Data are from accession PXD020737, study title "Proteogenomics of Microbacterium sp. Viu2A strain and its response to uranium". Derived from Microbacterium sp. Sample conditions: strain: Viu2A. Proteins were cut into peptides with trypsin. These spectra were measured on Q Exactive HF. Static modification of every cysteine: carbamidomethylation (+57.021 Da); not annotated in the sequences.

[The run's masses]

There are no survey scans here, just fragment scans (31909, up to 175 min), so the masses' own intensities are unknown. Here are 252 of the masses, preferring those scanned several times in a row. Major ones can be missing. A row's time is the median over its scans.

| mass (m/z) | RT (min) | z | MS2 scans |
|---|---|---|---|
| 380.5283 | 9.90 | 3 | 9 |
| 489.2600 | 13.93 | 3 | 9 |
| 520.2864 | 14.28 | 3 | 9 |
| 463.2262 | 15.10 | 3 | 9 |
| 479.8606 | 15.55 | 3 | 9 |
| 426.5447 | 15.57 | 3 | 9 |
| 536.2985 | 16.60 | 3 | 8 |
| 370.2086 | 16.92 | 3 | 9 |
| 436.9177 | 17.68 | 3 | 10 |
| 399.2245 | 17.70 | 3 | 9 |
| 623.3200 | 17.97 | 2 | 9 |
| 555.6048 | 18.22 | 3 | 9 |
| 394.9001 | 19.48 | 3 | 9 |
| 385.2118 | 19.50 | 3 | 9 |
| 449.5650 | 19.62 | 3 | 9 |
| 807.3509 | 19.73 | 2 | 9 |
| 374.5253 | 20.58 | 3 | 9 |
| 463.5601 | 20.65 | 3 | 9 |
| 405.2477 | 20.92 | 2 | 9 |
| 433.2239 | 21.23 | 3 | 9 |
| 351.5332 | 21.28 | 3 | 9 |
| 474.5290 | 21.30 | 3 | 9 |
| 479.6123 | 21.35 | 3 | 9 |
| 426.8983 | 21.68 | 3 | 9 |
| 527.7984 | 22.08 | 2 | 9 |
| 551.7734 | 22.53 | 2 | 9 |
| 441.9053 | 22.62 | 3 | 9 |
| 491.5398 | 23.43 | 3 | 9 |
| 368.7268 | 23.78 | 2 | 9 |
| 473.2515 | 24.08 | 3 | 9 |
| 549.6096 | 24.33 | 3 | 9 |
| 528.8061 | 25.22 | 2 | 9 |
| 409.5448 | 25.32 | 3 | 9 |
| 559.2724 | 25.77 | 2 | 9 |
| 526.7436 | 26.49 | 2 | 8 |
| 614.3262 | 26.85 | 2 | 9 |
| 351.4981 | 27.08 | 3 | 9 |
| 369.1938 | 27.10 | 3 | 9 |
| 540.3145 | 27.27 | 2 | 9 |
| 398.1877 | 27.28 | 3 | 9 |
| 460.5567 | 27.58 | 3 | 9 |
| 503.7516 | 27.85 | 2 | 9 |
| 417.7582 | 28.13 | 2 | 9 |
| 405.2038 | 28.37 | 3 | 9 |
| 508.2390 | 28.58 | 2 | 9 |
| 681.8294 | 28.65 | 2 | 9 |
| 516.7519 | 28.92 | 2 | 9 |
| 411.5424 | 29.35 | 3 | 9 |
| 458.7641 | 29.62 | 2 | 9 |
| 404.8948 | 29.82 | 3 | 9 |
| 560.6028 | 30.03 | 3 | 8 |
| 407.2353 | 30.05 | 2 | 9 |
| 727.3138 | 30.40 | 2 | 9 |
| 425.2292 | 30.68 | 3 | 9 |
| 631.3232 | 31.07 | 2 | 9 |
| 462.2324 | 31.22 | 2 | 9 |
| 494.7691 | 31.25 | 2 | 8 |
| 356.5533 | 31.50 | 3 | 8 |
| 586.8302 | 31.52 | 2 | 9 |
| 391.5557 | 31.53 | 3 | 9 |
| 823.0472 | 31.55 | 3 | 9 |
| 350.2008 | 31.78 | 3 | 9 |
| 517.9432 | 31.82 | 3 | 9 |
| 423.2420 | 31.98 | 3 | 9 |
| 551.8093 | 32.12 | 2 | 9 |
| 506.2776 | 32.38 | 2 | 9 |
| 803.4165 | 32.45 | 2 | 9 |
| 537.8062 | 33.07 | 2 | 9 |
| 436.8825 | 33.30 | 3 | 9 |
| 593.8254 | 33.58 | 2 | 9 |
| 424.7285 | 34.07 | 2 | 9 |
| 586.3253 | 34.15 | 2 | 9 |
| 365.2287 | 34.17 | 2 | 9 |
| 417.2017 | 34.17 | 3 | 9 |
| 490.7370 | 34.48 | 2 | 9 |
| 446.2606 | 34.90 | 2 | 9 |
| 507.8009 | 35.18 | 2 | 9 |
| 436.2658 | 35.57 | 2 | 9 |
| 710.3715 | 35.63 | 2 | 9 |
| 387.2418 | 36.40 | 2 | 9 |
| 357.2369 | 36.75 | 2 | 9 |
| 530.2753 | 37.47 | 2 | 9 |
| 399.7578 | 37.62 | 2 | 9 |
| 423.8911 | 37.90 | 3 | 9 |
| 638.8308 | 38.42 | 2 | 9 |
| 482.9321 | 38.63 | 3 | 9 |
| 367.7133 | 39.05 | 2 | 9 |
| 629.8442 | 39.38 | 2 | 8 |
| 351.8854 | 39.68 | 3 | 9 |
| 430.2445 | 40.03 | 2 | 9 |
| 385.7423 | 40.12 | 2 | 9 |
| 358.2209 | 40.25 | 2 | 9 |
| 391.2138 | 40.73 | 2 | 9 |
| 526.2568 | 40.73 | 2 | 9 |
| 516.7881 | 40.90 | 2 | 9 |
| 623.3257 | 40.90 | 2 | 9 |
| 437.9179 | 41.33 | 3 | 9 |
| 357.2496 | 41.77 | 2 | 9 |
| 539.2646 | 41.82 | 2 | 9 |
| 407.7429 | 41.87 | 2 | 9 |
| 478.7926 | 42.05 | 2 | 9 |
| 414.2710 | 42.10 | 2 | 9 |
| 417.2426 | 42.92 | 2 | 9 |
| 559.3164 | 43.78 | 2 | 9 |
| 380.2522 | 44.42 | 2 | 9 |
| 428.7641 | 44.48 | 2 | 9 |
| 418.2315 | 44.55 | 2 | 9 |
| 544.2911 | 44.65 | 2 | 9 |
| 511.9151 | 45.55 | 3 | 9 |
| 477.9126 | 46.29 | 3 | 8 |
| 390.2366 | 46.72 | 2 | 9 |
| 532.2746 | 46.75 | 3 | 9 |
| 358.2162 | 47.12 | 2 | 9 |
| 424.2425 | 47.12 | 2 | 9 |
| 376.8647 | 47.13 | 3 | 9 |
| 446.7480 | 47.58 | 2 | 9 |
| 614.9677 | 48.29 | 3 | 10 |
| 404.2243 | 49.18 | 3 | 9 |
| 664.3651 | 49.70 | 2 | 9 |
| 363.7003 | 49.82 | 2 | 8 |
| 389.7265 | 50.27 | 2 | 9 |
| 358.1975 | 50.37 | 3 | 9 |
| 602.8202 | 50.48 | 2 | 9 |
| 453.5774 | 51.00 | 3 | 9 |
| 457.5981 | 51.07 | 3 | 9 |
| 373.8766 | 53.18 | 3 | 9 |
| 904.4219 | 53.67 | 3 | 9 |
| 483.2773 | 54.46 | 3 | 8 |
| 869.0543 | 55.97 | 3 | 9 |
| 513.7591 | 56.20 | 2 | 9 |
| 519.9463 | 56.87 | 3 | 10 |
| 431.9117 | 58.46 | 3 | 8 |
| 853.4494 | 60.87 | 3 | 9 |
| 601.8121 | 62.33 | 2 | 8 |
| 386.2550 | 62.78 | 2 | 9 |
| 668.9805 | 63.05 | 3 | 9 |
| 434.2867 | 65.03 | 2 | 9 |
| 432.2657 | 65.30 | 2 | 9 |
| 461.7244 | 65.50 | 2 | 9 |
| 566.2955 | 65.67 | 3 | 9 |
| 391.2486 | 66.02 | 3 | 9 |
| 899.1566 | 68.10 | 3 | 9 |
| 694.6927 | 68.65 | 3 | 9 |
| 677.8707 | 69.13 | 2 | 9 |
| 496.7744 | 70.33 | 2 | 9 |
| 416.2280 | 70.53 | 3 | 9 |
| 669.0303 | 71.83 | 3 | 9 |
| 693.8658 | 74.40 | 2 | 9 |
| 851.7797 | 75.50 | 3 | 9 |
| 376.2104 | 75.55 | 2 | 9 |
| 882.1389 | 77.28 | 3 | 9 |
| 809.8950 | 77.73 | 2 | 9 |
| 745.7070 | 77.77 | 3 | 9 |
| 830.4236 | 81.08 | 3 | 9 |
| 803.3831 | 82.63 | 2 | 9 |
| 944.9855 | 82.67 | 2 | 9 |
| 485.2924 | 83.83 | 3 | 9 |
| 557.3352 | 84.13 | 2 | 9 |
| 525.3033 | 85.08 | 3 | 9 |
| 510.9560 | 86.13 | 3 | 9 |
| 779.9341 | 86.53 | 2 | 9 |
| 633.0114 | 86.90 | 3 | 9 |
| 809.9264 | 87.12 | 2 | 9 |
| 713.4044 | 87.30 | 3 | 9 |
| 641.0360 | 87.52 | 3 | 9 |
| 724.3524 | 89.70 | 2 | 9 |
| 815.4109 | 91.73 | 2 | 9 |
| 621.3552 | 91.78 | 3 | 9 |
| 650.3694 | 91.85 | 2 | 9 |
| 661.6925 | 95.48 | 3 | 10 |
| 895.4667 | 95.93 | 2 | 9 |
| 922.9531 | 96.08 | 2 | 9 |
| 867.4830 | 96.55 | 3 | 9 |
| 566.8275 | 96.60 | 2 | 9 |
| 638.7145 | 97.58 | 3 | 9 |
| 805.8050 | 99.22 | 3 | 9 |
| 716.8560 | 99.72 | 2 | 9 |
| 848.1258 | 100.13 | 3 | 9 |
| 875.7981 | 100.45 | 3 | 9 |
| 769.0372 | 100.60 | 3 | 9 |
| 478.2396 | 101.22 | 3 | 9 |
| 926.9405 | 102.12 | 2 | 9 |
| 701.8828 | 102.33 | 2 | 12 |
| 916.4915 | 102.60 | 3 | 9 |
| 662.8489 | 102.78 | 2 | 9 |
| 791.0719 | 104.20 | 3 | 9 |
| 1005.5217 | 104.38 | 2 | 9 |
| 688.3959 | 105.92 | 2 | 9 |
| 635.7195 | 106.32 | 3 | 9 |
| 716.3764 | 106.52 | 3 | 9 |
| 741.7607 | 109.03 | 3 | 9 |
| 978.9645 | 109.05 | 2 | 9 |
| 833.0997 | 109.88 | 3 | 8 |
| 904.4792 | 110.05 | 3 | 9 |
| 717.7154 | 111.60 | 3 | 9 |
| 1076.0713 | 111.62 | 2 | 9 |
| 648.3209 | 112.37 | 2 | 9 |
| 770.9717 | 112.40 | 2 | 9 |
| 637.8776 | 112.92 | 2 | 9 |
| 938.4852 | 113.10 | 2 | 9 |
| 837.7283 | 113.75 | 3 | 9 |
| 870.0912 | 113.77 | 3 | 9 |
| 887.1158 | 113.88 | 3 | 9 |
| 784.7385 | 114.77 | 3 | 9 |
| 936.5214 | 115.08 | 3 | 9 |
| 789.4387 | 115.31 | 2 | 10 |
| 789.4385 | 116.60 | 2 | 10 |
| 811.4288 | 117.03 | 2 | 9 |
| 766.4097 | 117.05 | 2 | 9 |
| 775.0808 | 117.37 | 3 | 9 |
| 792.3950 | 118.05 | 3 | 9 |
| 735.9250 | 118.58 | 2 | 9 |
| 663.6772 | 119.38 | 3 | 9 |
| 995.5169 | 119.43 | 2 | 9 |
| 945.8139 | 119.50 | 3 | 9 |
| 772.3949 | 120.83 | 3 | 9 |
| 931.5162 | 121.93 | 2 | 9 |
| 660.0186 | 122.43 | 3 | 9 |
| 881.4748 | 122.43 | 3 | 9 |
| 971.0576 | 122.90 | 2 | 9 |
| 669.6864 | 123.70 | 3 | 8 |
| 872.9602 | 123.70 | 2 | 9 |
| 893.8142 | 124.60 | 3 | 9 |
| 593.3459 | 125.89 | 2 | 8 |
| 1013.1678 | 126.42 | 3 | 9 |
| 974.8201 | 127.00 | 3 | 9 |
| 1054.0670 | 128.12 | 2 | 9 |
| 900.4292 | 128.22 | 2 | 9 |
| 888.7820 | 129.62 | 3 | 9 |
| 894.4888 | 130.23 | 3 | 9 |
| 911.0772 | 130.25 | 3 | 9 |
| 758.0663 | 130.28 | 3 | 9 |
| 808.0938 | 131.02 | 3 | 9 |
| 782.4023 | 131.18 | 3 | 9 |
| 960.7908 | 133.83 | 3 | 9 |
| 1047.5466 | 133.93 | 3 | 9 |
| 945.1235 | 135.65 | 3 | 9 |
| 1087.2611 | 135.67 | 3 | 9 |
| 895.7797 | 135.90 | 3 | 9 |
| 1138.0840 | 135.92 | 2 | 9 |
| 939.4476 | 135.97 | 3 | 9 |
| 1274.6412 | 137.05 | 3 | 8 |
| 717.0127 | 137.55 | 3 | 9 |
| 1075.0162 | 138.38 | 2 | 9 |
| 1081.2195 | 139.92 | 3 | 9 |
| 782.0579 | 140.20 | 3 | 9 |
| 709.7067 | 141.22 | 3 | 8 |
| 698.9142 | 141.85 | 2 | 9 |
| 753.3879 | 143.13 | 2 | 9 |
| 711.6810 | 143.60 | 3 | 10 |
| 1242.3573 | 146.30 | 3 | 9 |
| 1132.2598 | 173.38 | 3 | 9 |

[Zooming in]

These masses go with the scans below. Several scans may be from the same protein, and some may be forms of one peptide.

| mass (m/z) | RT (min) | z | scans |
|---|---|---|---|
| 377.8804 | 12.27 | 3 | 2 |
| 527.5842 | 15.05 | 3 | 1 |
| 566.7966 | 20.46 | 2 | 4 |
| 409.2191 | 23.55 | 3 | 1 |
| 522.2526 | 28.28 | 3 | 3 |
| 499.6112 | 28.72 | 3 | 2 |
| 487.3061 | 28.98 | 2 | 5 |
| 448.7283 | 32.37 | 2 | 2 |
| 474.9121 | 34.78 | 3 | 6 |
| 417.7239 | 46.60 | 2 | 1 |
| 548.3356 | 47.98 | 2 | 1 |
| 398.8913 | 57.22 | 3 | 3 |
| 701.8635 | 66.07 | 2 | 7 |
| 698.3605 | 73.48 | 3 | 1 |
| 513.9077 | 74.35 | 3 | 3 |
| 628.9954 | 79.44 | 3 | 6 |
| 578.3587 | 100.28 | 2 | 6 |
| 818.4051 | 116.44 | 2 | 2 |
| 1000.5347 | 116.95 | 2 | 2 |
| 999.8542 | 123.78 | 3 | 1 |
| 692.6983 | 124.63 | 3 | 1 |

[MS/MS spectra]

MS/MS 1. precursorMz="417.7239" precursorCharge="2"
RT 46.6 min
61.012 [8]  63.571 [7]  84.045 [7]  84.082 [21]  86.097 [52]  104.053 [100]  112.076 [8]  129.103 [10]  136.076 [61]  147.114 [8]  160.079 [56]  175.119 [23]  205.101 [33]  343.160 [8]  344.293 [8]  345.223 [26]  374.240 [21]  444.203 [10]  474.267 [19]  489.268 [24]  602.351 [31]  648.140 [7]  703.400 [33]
Matched peaks:
| m/z | ion |
|---|---|
| 147.11 | y1 +K |
| 374.24 | y3 +NL |
| 489.27 | y4 +D |
| 602.35 | y5 +L |
| 703.40 | y6 +T |
| 129.10 | y1-H2O |
| 205.10 | a2 |
| 343.16 | int. LDN |
| 84.08 | imm K-NH3 |
| 86.10 | imm L/I |
| 104.05 | imm M |
Top candidate: MTLDNLK
Chance of being right: 99%

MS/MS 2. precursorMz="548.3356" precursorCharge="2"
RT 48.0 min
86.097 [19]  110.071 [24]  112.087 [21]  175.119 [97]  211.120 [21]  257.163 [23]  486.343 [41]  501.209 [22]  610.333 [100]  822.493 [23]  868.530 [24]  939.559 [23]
Matched peaks:
| m/z | ion |
|---|---|
| 175.12 | y1 +R |
| 486.34 | y4 +LVV |
| 868.53 | y8 |
| 939.56 | y9 +A |
| 610.33 | b6 |
| 822.49 | b8 +LV |
| 257.16 | y2-NH3 |
| 211.12 | b2-NH3 |
| 86.10 | imm L/I |
| 112.09 | imm R-NH3 |
Top candidate: RAPIGDLVVR
Chance of being right: 99%

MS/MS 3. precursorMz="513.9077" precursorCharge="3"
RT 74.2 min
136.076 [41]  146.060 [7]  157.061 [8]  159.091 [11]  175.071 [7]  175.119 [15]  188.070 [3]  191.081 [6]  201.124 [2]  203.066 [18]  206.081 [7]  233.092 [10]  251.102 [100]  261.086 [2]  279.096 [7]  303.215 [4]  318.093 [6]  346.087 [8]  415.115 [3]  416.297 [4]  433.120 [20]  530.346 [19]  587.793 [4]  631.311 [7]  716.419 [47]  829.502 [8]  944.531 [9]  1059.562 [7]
Matched peaks:
| m/z | ion |
|---|---|
| 175.12 | y1 +R |
| 303.22 | y2 +K |
| 416.30 | y3 +L |
| 530.35 | y4 +N |
| 716.42 | y5 +W |
| 829.50 | y6 +I |
| 944.53 | y7 +D |
| 1059.56 | y8 +D |
| 587.79 | y9^2 +D |
| 631.31 | y10^2 +S |
| 279.10 | b2 +DY |
| 261.09 | b2-H2O |
| 251.10 | a2 |
| 175.07 | int. SD-CO |
| 203.07 | int. SD |
| 318.09 | int. SDD |
| 346.09 | int. DDD |
| 433.12 | int. SDDD |
| 136.08 | imm Y |
| 159.09 | imm W |
Top candidate: DYSDDDIWNLKR
Chance of being right: 99%

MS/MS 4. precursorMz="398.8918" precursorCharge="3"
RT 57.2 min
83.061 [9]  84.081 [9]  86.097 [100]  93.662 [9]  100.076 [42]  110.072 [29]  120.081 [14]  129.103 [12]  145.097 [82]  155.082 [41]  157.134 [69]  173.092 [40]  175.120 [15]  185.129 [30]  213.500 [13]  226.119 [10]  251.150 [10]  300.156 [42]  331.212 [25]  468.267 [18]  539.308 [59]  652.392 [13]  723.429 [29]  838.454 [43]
Matched peaks:
| m/z | ion |
|---|---|
| 175.12 | y1 +R |
| 331.21 | y3 +GV |
| 468.27 | y4 +H |
| 539.31 | y5 +A |
| 652.39 | y6 +I |
| 723.43 | y7 +A |
| 838.45 | y8 +D |
| 173.09 | b2 +AT |
| 155.08 | b2-H2O |
| 226.12 | b3-H2O |
| 145.10 | a2 |
| 157.13 | int. AL-CO |
| 185.13 | int. AL |
| 300.16 | int. ALD |
| 86.10 | imm L/I |
| 110.07 | imm H |
Top candidate: ATALDAIAHGVR
Chance of being right: 99%

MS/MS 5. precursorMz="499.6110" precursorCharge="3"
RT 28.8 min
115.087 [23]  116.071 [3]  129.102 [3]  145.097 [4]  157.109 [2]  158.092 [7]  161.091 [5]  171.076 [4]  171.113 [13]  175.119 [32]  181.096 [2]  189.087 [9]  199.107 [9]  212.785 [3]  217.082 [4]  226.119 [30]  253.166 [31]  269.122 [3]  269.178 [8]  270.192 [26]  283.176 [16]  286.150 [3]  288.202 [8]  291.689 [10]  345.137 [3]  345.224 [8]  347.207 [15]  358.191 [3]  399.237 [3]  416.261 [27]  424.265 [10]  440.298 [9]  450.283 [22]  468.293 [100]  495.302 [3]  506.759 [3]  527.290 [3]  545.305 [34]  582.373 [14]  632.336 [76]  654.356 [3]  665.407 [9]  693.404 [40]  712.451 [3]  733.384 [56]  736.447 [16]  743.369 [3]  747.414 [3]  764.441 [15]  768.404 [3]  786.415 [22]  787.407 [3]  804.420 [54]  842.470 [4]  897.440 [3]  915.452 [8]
Matched peaks:
| m/z | ion |
|---|---|
| 175.12 | y1 +R |
| 288.20 | y2 +L |
| 416.26 | y3 +Q |
| 545.31 | y4 +E |
| 632.34 | y5 +S |
| 733.38 | y6 +T |
| 804.42 | y7 +A |
| 270.19 | b2 +LR |
| 468.29 | b4 +PT |
| 283.18 | b5^2 +P |
| 693.40 | b6 +Q |
| 347.21 | b6^2 |
| 764.44 | b7 +A |
| 157.11 | y1-H2O |
| 158.09 | y1-NH3 |
| 399.24 | y3-NH3 |
| 527.29 | y4-H2O |
| 358.19 | y6-H2O^2 |
| 786.42 | y7-H2O |
| 915.45 | y8-NH3 |
| 506.76 | y9-NH3^2 |
| 253.17 | b2-NH3 |
| 450.28 | b4-H2O |
| 747.41 | b7-NH3 |
| 440.30 | a4 |
| 665.41 | a6 |
| 736.45 | a7 |
| 161.09 | int. TS-CO |
| 171.08 | int. TS-H2O |
| 171.11 | int. PT-CO |
| 181.10 | int. PT-H2O |
| 189.09 | int. TS |
| 199.11 | int. PT |
| 217.08 | int. SE |
| 226.12 | int. PQ |
Top candidate: LRPTPQATSEQLR
Chance of being right: 99%

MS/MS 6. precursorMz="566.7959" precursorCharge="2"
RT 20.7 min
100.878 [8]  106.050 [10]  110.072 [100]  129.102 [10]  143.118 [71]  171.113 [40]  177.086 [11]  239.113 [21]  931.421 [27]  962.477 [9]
Matched peaks:
| m/z | ion |
|---|---|
| 106.05 | y1 +S |
| 177.09 | y2 +A |
| 962.48 | y9 |
| 171.11 | b2 +AV |
| 143.12 | a2 |
Top candidate: AVESIKEQAAS
Chance of being right: 90%

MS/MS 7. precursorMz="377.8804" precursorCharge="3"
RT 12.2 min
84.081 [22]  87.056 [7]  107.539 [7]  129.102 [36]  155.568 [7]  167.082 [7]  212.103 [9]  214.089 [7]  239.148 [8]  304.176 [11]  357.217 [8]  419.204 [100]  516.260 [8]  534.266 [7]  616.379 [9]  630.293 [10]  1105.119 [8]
Matched peaks:
| m/z | ion |
|---|---|
| 616.38 | y5 |
| 357.22 | y6^2 +P |
| 304.18 | b2 +RF |
| 419.20 | b3 +D |
| 516.26 | b4 +P |
| 630.29 | b5 +N |
| 129.10 | y1-H2O |
| 212.10 | int. PN |
| 84.08 | imm K-NH3 |
| 87.06 | imm N |
Top candidate: RFDPNVQKK
Chance of being right: 99%

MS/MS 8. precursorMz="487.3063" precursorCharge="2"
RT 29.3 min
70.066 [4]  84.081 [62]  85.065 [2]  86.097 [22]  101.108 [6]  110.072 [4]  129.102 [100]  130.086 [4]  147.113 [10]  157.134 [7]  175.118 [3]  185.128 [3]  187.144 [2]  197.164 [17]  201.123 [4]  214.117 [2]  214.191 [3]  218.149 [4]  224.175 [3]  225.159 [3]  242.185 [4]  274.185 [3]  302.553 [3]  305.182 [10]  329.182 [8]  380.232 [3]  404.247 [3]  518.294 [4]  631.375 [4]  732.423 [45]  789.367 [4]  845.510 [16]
Matched peaks:
| m/z | ion |
|---|---|
| 147.11 | y1 +K |
| 218.15 | y2 +A |
| 305.18 | y3 +S |
| 404.25 | y4 +V |
| 518.29 | y5 +N |
| 631.38 | y6 +L |
| 732.42 | y7 +T |
| 845.51 | y8 +I |
| 242.19 | b2 +KI |
| 129.10 | y1-H2O |
| 130.09 | y1-NH3 |
| 201.12 | y2-NH3 |
| 224.18 | b2-H2O |
| 225.16 | b2-NH3 |
| 101.11 | a1 |
| 214.19 | a2 |
| 329.18 | int. TLN |
| 84.08 | imm K-NH3 |
| 86.10 | imm L/I |
Top candidate: KITLNVSAK
Chance of being right: 99%

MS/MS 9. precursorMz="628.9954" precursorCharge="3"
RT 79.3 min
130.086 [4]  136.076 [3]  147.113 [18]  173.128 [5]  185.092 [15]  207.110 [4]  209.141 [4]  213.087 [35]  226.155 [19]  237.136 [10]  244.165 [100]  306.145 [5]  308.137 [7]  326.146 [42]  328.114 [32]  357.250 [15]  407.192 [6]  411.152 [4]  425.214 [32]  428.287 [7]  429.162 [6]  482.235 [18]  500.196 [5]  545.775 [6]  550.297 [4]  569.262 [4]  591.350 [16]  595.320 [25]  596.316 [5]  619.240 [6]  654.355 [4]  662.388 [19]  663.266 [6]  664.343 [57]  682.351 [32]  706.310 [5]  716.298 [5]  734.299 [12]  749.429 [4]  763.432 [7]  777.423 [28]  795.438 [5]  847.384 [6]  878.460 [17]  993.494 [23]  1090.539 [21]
Matched peaks:
| m/z | ion |
|---|---|
| 147.11 | y1 +K |
| 244.17 | y2 +P |
| 357.25 | y3 +L |
| 428.29 | y4 +A |
| 591.35 | y5 +Y |
| 662.39 | y6 +A |
| 763.43 | y7 +T |
| 878.46 | y8 +D |
| 993.49 | y9 +D |
| 1090.54 | y10 +P |
| 545.78 | y10^2 |
| 326.15 | b3 +STH |
| 425.21 | b4 +V |
| 482.24 | b5 +G |
| 595.32 | b6 +L |
| 682.35 | b7 +S |
| 795.44 | b8 +L |
| 130.09 | y1-NH3 |
| 226.16 | y2-H2O |
| 308.14 | b3-H2O |
| 664.34 | b7-H2O |
| 777.42 | b8-H2O |
| 654.36 | a7 |
| 185.09 | int. PD-CO |
| 209.14 | int. HV-CO |
| 213.09 | int. PD |
| 237.14 | int. HV |
| 306.15 | int. AYA |
| 328.11 | int. PDD |
| 407.19 | int. TAYA |
| 429.16 | int. PDDT |
| 500.20 | int. PDDTA |
| 663.27 | int. PDDTAY |
| 136.08 | imm Y |
Top candidate: STHVGLSLPDDTAYALPK
Chance of being right: 99%

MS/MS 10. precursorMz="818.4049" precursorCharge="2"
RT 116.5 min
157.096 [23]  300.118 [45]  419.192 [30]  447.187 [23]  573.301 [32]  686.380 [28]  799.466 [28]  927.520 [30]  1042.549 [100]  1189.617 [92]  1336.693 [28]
Matched peaks:
| m/z | ion |
|---|---|
| 573.30 | y5 |
| 686.38 | y6 +I |
| 799.47 | y7 +L |
| 927.52 | y8 +Q |
| 1042.55 | y9 +D |
| 1189.62 | y10 +F |
| 1336.69 | y11 +F |
| 300.12 | b3 +SPD |
| 447.19 | b4 +F |
| 157.10 | a2 |
| 419.19 | a4 |
Top candidate: SPDFFDQLIETAPR
Chance of being right: 99%

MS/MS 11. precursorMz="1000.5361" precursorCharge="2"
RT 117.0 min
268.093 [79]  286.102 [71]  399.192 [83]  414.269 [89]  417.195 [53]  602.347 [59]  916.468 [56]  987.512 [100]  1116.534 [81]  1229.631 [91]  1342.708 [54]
Matched peaks:
| m/z | ion |
|---|---|
| 414.27 | y4 |
| 602.35 | y6 +TS |
| 916.47 | y9 +DQA |
| 987.51 | y10 +A |
| 1229.63 | y12 +LE |
| 1342.71 | y13 +L |
| 417.20 | b4 |
| 286.10 | b3-H2O |
Top candidate: DTSLIQLLEADQATSPVAK
Chance of being right: 90%

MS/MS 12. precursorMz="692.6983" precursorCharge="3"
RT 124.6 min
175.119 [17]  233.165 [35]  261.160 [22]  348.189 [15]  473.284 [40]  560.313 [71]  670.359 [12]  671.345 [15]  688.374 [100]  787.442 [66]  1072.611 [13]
Matched peaks:
| m/z | ion |
|---|---|
| 175.12 | y1 +R |
| 473.28 | y5 |
| 560.31 | y6 +S |
| 688.37 | y7 +Q |
| 787.44 | y8 +V |
| 1072.61 | y11 +TAL |
| 261.16 | b2 +FL |
| 348.19 | b3 +S |
| 670.36 | y7-H2O |
| 671.35 | y7-NH3 |
| 233.17 | a2 |
Top candidate: FLSPEMEAVTALVQSGAVAR
Chance of being right: 90%

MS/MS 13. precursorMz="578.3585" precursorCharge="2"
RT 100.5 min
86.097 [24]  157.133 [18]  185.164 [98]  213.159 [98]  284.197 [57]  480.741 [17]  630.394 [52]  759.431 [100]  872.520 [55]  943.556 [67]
Matched peaks:
| m/z | ion |
|---|---|
| 630.39 | y6 |
| 759.43 | y7 +E |
| 872.52 | y8 +I |
| 943.56 | y9 +A |
| 213.16 | b2 +VL |
| 284.20 | b3 +A |
| 185.16 | a2 |
| 86.10 | imm L/I |
Top candidate: VLAIEILTGAR
Chance of being right: 90%

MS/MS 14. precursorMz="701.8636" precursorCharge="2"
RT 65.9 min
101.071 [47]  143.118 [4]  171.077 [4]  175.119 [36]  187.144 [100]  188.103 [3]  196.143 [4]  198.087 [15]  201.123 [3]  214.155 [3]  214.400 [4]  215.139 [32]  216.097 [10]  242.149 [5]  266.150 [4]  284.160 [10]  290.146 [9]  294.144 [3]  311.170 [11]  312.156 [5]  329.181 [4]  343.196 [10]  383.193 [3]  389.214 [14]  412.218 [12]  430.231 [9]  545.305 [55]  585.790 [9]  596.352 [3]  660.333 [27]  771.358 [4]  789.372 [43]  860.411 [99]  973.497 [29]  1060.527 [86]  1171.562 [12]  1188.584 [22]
Matched peaks:
| m/z | ion |
|---|---|
| 175.12 | y1 +R |
| 290.15 | y2 +D |
| 389.21 | y3 +V |
| 545.31 | y5 +GV |
| 660.33 | y6 +D |
| 789.37 | y7 +E |
| 860.41 | y8 +A |
| 973.50 | y9 +L |
| 1060.53 | y10 +S |
| 1188.58 | y11 +Q |
| 215.14 | b2 +TL |
| 343.20 | b3 +Q |
| 430.23 | b4 +S |
| 771.36 | y7-H2O |
| 1171.56 | y11-NH3 |
| 585.79 | y11-H2O^2 |
| 412.22 | b4-H2O |
| 187.14 | a2 |
| 188.10 | int. QS-CO |
| 198.09 | int. QS-H2O |
| 201.12 | int. SL |
| 214.16 | int. LQ-CO |
| 216.10 | int. QS |
| 242.15 | int. LQ |
| 311.17 | int. LQS-H2O |
| 329.18 | int. LQS |
| 101.07 | imm Q |
Top candidate: TLQSLAEDGVVDR
Chance of being right: 99%

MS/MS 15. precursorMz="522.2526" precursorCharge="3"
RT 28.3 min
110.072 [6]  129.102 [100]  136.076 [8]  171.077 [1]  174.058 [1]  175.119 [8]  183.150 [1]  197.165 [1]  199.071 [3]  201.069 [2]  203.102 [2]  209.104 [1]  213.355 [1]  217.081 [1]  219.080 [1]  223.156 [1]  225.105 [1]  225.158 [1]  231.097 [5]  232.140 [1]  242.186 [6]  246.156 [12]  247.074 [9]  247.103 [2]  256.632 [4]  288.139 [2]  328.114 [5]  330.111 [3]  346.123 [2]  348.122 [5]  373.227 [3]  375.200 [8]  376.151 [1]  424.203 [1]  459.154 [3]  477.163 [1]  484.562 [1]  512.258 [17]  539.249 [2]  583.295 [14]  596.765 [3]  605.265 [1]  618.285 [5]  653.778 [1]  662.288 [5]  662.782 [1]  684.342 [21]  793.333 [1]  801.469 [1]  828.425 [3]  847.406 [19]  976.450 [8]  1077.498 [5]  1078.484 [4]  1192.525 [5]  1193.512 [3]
Matched peaks:
| m/z | ion |
|---|---|
| 175.12 | y1 +R |
| 246.16 | y2 +A |
| 375.20 | y3 +E |
| 512.26 | y4 +H |
| 256.63 | y4^2 |
| 583.30 | y5 +A |
| 684.34 | y6 +T |
| 847.41 | y7 +Y |
| 424.20 | y7^2 |
| 976.45 | y8 +E |
| 1077.50 | y9 +T |
| 539.25 | y9^2 |
| 1192.53 | y10 +D |
| 596.77 | y10^2 |
| 662.29 | y11^2 +M |
| 242.19 | b2 +LK |
| 373.23 | b3 +M |
| 653.78 | y11-NH3^2 |
| 225.16 | b2-NH3 |
| 199.07 | int. DT-H2O |
| 203.10 | int. TE-CO |
| 209.10 | int. AH |
| 217.08 | int. DT |
| 219.08 | int. MD-CO |
| 231.10 | int. TE |
| 247.07 | int. MD |
| 328.11 | int. DTE-H2O |
| 330.11 | int. MDT-H2O |
| 346.12 | int. DTE |
| 348.12 | int. MDT |
| 477.16 | int. MDTE |
| 110.07 | imm H |
| 136.08 | imm Y |
Top candidate: LKMDTEYTAHEAR
Chance of being right: 99%

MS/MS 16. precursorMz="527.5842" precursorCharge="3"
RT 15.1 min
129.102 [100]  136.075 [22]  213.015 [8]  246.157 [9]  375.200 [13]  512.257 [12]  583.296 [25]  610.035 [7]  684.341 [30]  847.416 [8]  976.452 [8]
Relative to scan 15, this peptide measures about 15.99 Da heavier. Recurring here: that scan's y2, y3, y4, y5, y6, y7 and y8.
Matched peaks:
| m/z | ion |
|---|---|
| 246.16 | y2 +AR |
| 375.20 | y3 +E |
| 512.26 | y4 +H |
| 583.30 | y5 +A |
| 684.34 | y6 +T |
| 847.42 | y7 +Y |
| 976.45 | y8 +E |
| 136.08 | imm Y |
Top candidate: LKM[Oxidation]DTEYTAHEAR
Chance of being right: 98%

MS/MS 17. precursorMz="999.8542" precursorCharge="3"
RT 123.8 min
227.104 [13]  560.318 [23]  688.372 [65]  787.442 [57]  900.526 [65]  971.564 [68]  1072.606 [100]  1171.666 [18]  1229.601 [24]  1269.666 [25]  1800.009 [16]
Against scan 12, the neutral mass is about 921.47 Da heavier. Recurring here: scan 12's y6, y7, y8 and y11. Shifted by that mass: that scan's b3 to 1269.67 (b13 here).
Matched peaks:
| m/z | ion |
|---|---|
| 560.32 | y6 |
| 688.37 | y7 +Q |
| 787.44 | y8 +V |
| 900.53 | y9 +L |
| 971.56 | y10 +A |
| 1072.61 | y11 +T |
| 1171.67 | y12 +V |
| 1269.67 | b13 |
| 227.10 | int. PE |
Top candidate: TVAAGPGPDRFLSPEMEAVTALVQSGAVAR
Chance of being right: 90%

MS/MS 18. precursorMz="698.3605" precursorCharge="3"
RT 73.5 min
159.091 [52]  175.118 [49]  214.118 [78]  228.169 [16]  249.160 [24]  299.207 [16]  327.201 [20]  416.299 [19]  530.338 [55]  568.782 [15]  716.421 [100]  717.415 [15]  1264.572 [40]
Against scan 3, the neutral mass is about 553.36 Da heavier. Shared peaks include that scan's y1, y3, y4 and y5.
Matched peaks:
| m/z | ion |
|---|---|
| 175.12 | y1 +R |
| 416.30 | y3 +LK |
| 530.34 | y4 +N |
| 716.42 | y5 +W |
| 214.12 | b3 +AAA |
| 327.20 | b4 +L |
| 1264.57 | b12 |
| 299.21 | a4 |
| 228.17 | int. VK |
| 159.09 | imm W |
Top candidate: AAALVKDYSDDDIWNLKR
Chance of being right: 90%

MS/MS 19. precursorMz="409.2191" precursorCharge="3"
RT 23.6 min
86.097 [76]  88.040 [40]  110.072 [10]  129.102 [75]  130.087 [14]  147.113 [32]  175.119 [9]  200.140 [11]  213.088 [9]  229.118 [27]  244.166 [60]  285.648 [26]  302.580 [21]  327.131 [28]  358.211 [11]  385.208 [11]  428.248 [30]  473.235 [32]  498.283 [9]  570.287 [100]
Matched peaks:
| m/z | ion |
|---|---|
| 147.11 | y1 +K |
| 244.17 | y2 +P |
| 358.21 | y3 +N |
| 473.24 | y4 +D |
| 570.29 | y5 +P |
| 285.65 | y5^2 |
| 200.14 | b2 +AK |
| 428.25 | b4 +VE |
| 129.10 | y1-H2O |
| 130.09 | y1-NH3 |
| 213.09 | int. DP |
| 229.12 | int. VE |
| 327.13 | int. PDN |
| 86.10 | imm L/I |
| 88.04 | imm D |
Top candidate: AKVELDPDNPK
Chance of being right: 99%

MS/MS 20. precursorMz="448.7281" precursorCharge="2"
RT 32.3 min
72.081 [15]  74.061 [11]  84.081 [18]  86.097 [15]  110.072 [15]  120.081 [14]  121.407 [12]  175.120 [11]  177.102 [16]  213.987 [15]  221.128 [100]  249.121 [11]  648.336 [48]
Matched peaks:
| m/z | ion |
|---|---|
| 175.12 | y1 +R |
| 648.34 | y6 |
| 249.12 | b2 +TF |
| 74.06 | a1 |
| 221.13 | a2 |
| 72.08 | imm V |
| 120.08 | imm F |
Top candidate: TFSVSAER
Chance of being right: 90%

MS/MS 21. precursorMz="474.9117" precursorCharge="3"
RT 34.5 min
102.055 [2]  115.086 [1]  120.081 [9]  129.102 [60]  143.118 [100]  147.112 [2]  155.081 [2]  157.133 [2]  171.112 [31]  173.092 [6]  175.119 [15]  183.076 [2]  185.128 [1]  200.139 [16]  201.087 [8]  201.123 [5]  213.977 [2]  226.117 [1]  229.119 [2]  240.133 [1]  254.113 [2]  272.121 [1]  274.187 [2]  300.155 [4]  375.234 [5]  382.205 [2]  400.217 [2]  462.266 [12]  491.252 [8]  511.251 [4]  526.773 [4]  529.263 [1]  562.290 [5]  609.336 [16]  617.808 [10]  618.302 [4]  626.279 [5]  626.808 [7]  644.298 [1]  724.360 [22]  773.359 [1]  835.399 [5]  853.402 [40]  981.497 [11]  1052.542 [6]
Matched peaks:
| m/z | ion |
|---|---|
| 175.12 | y1 +R |
| 274.19 | y2 +V |
| 375.23 | y3 +T |
| 462.27 | y4 +S |
| 609.34 | y5 +F |
| 724.36 | y6 +D |
| 853.40 | y7 +E |
| 981.50 | y8 +K |
| 491.25 | y8^2 |
| 1052.54 | y9 +A |
| 526.77 | y9^2 |
| 562.29 | y10^2 +A |
| 626.81 | y11^2 +E |
| 171.11 | b2 +AV |
| 300.16 | b3 +E |
| 835.40 | y7-H2O |
| 617.81 | y11-H2O^2 |
| 618.30 | y11-NH3^2 |
| 143.12 | a2 |
| 173.09 | int. EA-CO |
| 183.08 | int. EA-H2O |
| 200.14 | int. AK |
| 201.09 | int. EA |
| 201.12 | int. TV |
| 229.12 | int. VE |
| 254.11 | int. EAA-H2O |
| 272.12 | int. EAA |
| 400.22 | int. EAAK |
| 102.06 | imm E |
| 120.08 | imm F |
Top candidate: AVEAAKEDFSTVR
Chance of being right: 99%

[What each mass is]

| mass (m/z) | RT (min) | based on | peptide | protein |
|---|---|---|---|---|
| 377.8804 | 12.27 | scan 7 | RFDPNVQKK | rpmB |
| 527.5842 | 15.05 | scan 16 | LKM[Oxidation]DTEYTAHEAR | Cell division initiation protein (A0A4Y4B7L8) |
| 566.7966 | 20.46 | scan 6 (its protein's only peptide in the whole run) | AVESIKEQAAS | FMN-binding protein (A0AAJ5VD91) (rests on one peptide) |
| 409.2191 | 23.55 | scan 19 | AKVELDPDNPK | mtrA |
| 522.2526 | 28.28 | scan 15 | LKMDTEYTAHEAR | Cell division initiation protein (A0A4Y4B7L8) |
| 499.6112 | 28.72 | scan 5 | LRPTPQATSEQLR | mtrA |
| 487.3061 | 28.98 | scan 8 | KITLNVSAK | rpmB |
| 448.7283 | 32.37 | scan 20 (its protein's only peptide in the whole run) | TFSVSAER | Cytochrome c biogenesis protein ResB (A0A4Y4BBB3) (rests on one peptide) |
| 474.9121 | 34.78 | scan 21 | AVEAAKEDFSTVR | frr |
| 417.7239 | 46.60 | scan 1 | MTLDNLK | aceE |
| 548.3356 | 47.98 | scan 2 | RAPIGDLVVR | Folate-binding protein (A0A4Y4B5U0) |
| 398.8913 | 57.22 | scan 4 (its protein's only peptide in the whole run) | ATALDAIAHGVR | nicotinamidase (A0A4Y4B1Y8) (rests on one peptide) |
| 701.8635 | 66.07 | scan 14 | TLQSLAEDGVVDR | aceE |
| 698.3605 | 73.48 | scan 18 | AAALVKDYSDDDIWNLKR | aceE |
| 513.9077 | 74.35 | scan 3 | DYSDDDIWNLKR | aceE |
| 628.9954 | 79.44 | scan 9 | STHVGLSLPDDTAYALPK | aceE |
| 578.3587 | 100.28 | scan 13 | VLAIEILTGAR | hutH |
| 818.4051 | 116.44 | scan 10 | SPDFFDQLIETAPR | Cell division initiation protein (A0A4Y4B7L8) |
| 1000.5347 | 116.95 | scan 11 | DTSLIQLLEADQATSPVAK | DEAD/DEAH box helicase (A0A4Y4B7R8) |
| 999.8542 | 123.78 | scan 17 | TVAAGPGPDRFLSPEMEAVTALVQSGAVAR | hutH |
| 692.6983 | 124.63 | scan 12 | FLSPEMEAVTALVQSGAVAR | hutH |

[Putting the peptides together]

- Scans 1, 3, 9, 14 and 18: 5 peptides of Pyruvate dehydrogenase (Acetyl-transferring), homodimeric type (aceE, A0ACD4BAR4, Microbacterium maritypicum). These scans cover residues 353-370, 421-427, 480-497 and 869-881 of its 908 residues.
- Scans 5 and 19: 2 peptides of DNA-binding response regulator MtrA (mtrA, A0A4Y4B8L0, Microbacterium maritypicum). These scans cover residues 117-129 and 200-210 of its 226 residues.
- Scans 7 and 8: 2 peptides of 50S ribosomal protein L28 (rpmB, A0ACD4B566, Microbacterium maritypicum). These scans cover residues 28-36 and 46-54 of its 78 residues.
- Scans 10, 15 and 16: 2 peptides of Cell division initiation protein (MLI01_26730, A0A4Y4B7L8, Microbacterium maritypicum). These scans cover residues 31-44 and 207-219 of its 479 residues.
- Scans 12, 13 and 17: 3 peptides of Histidine ammonia-lyase (hutH, A0AAD3ZXZ2, Microbacterium maritypicum). These scans cover residues 443-453 and 476-505 of its 513 residues.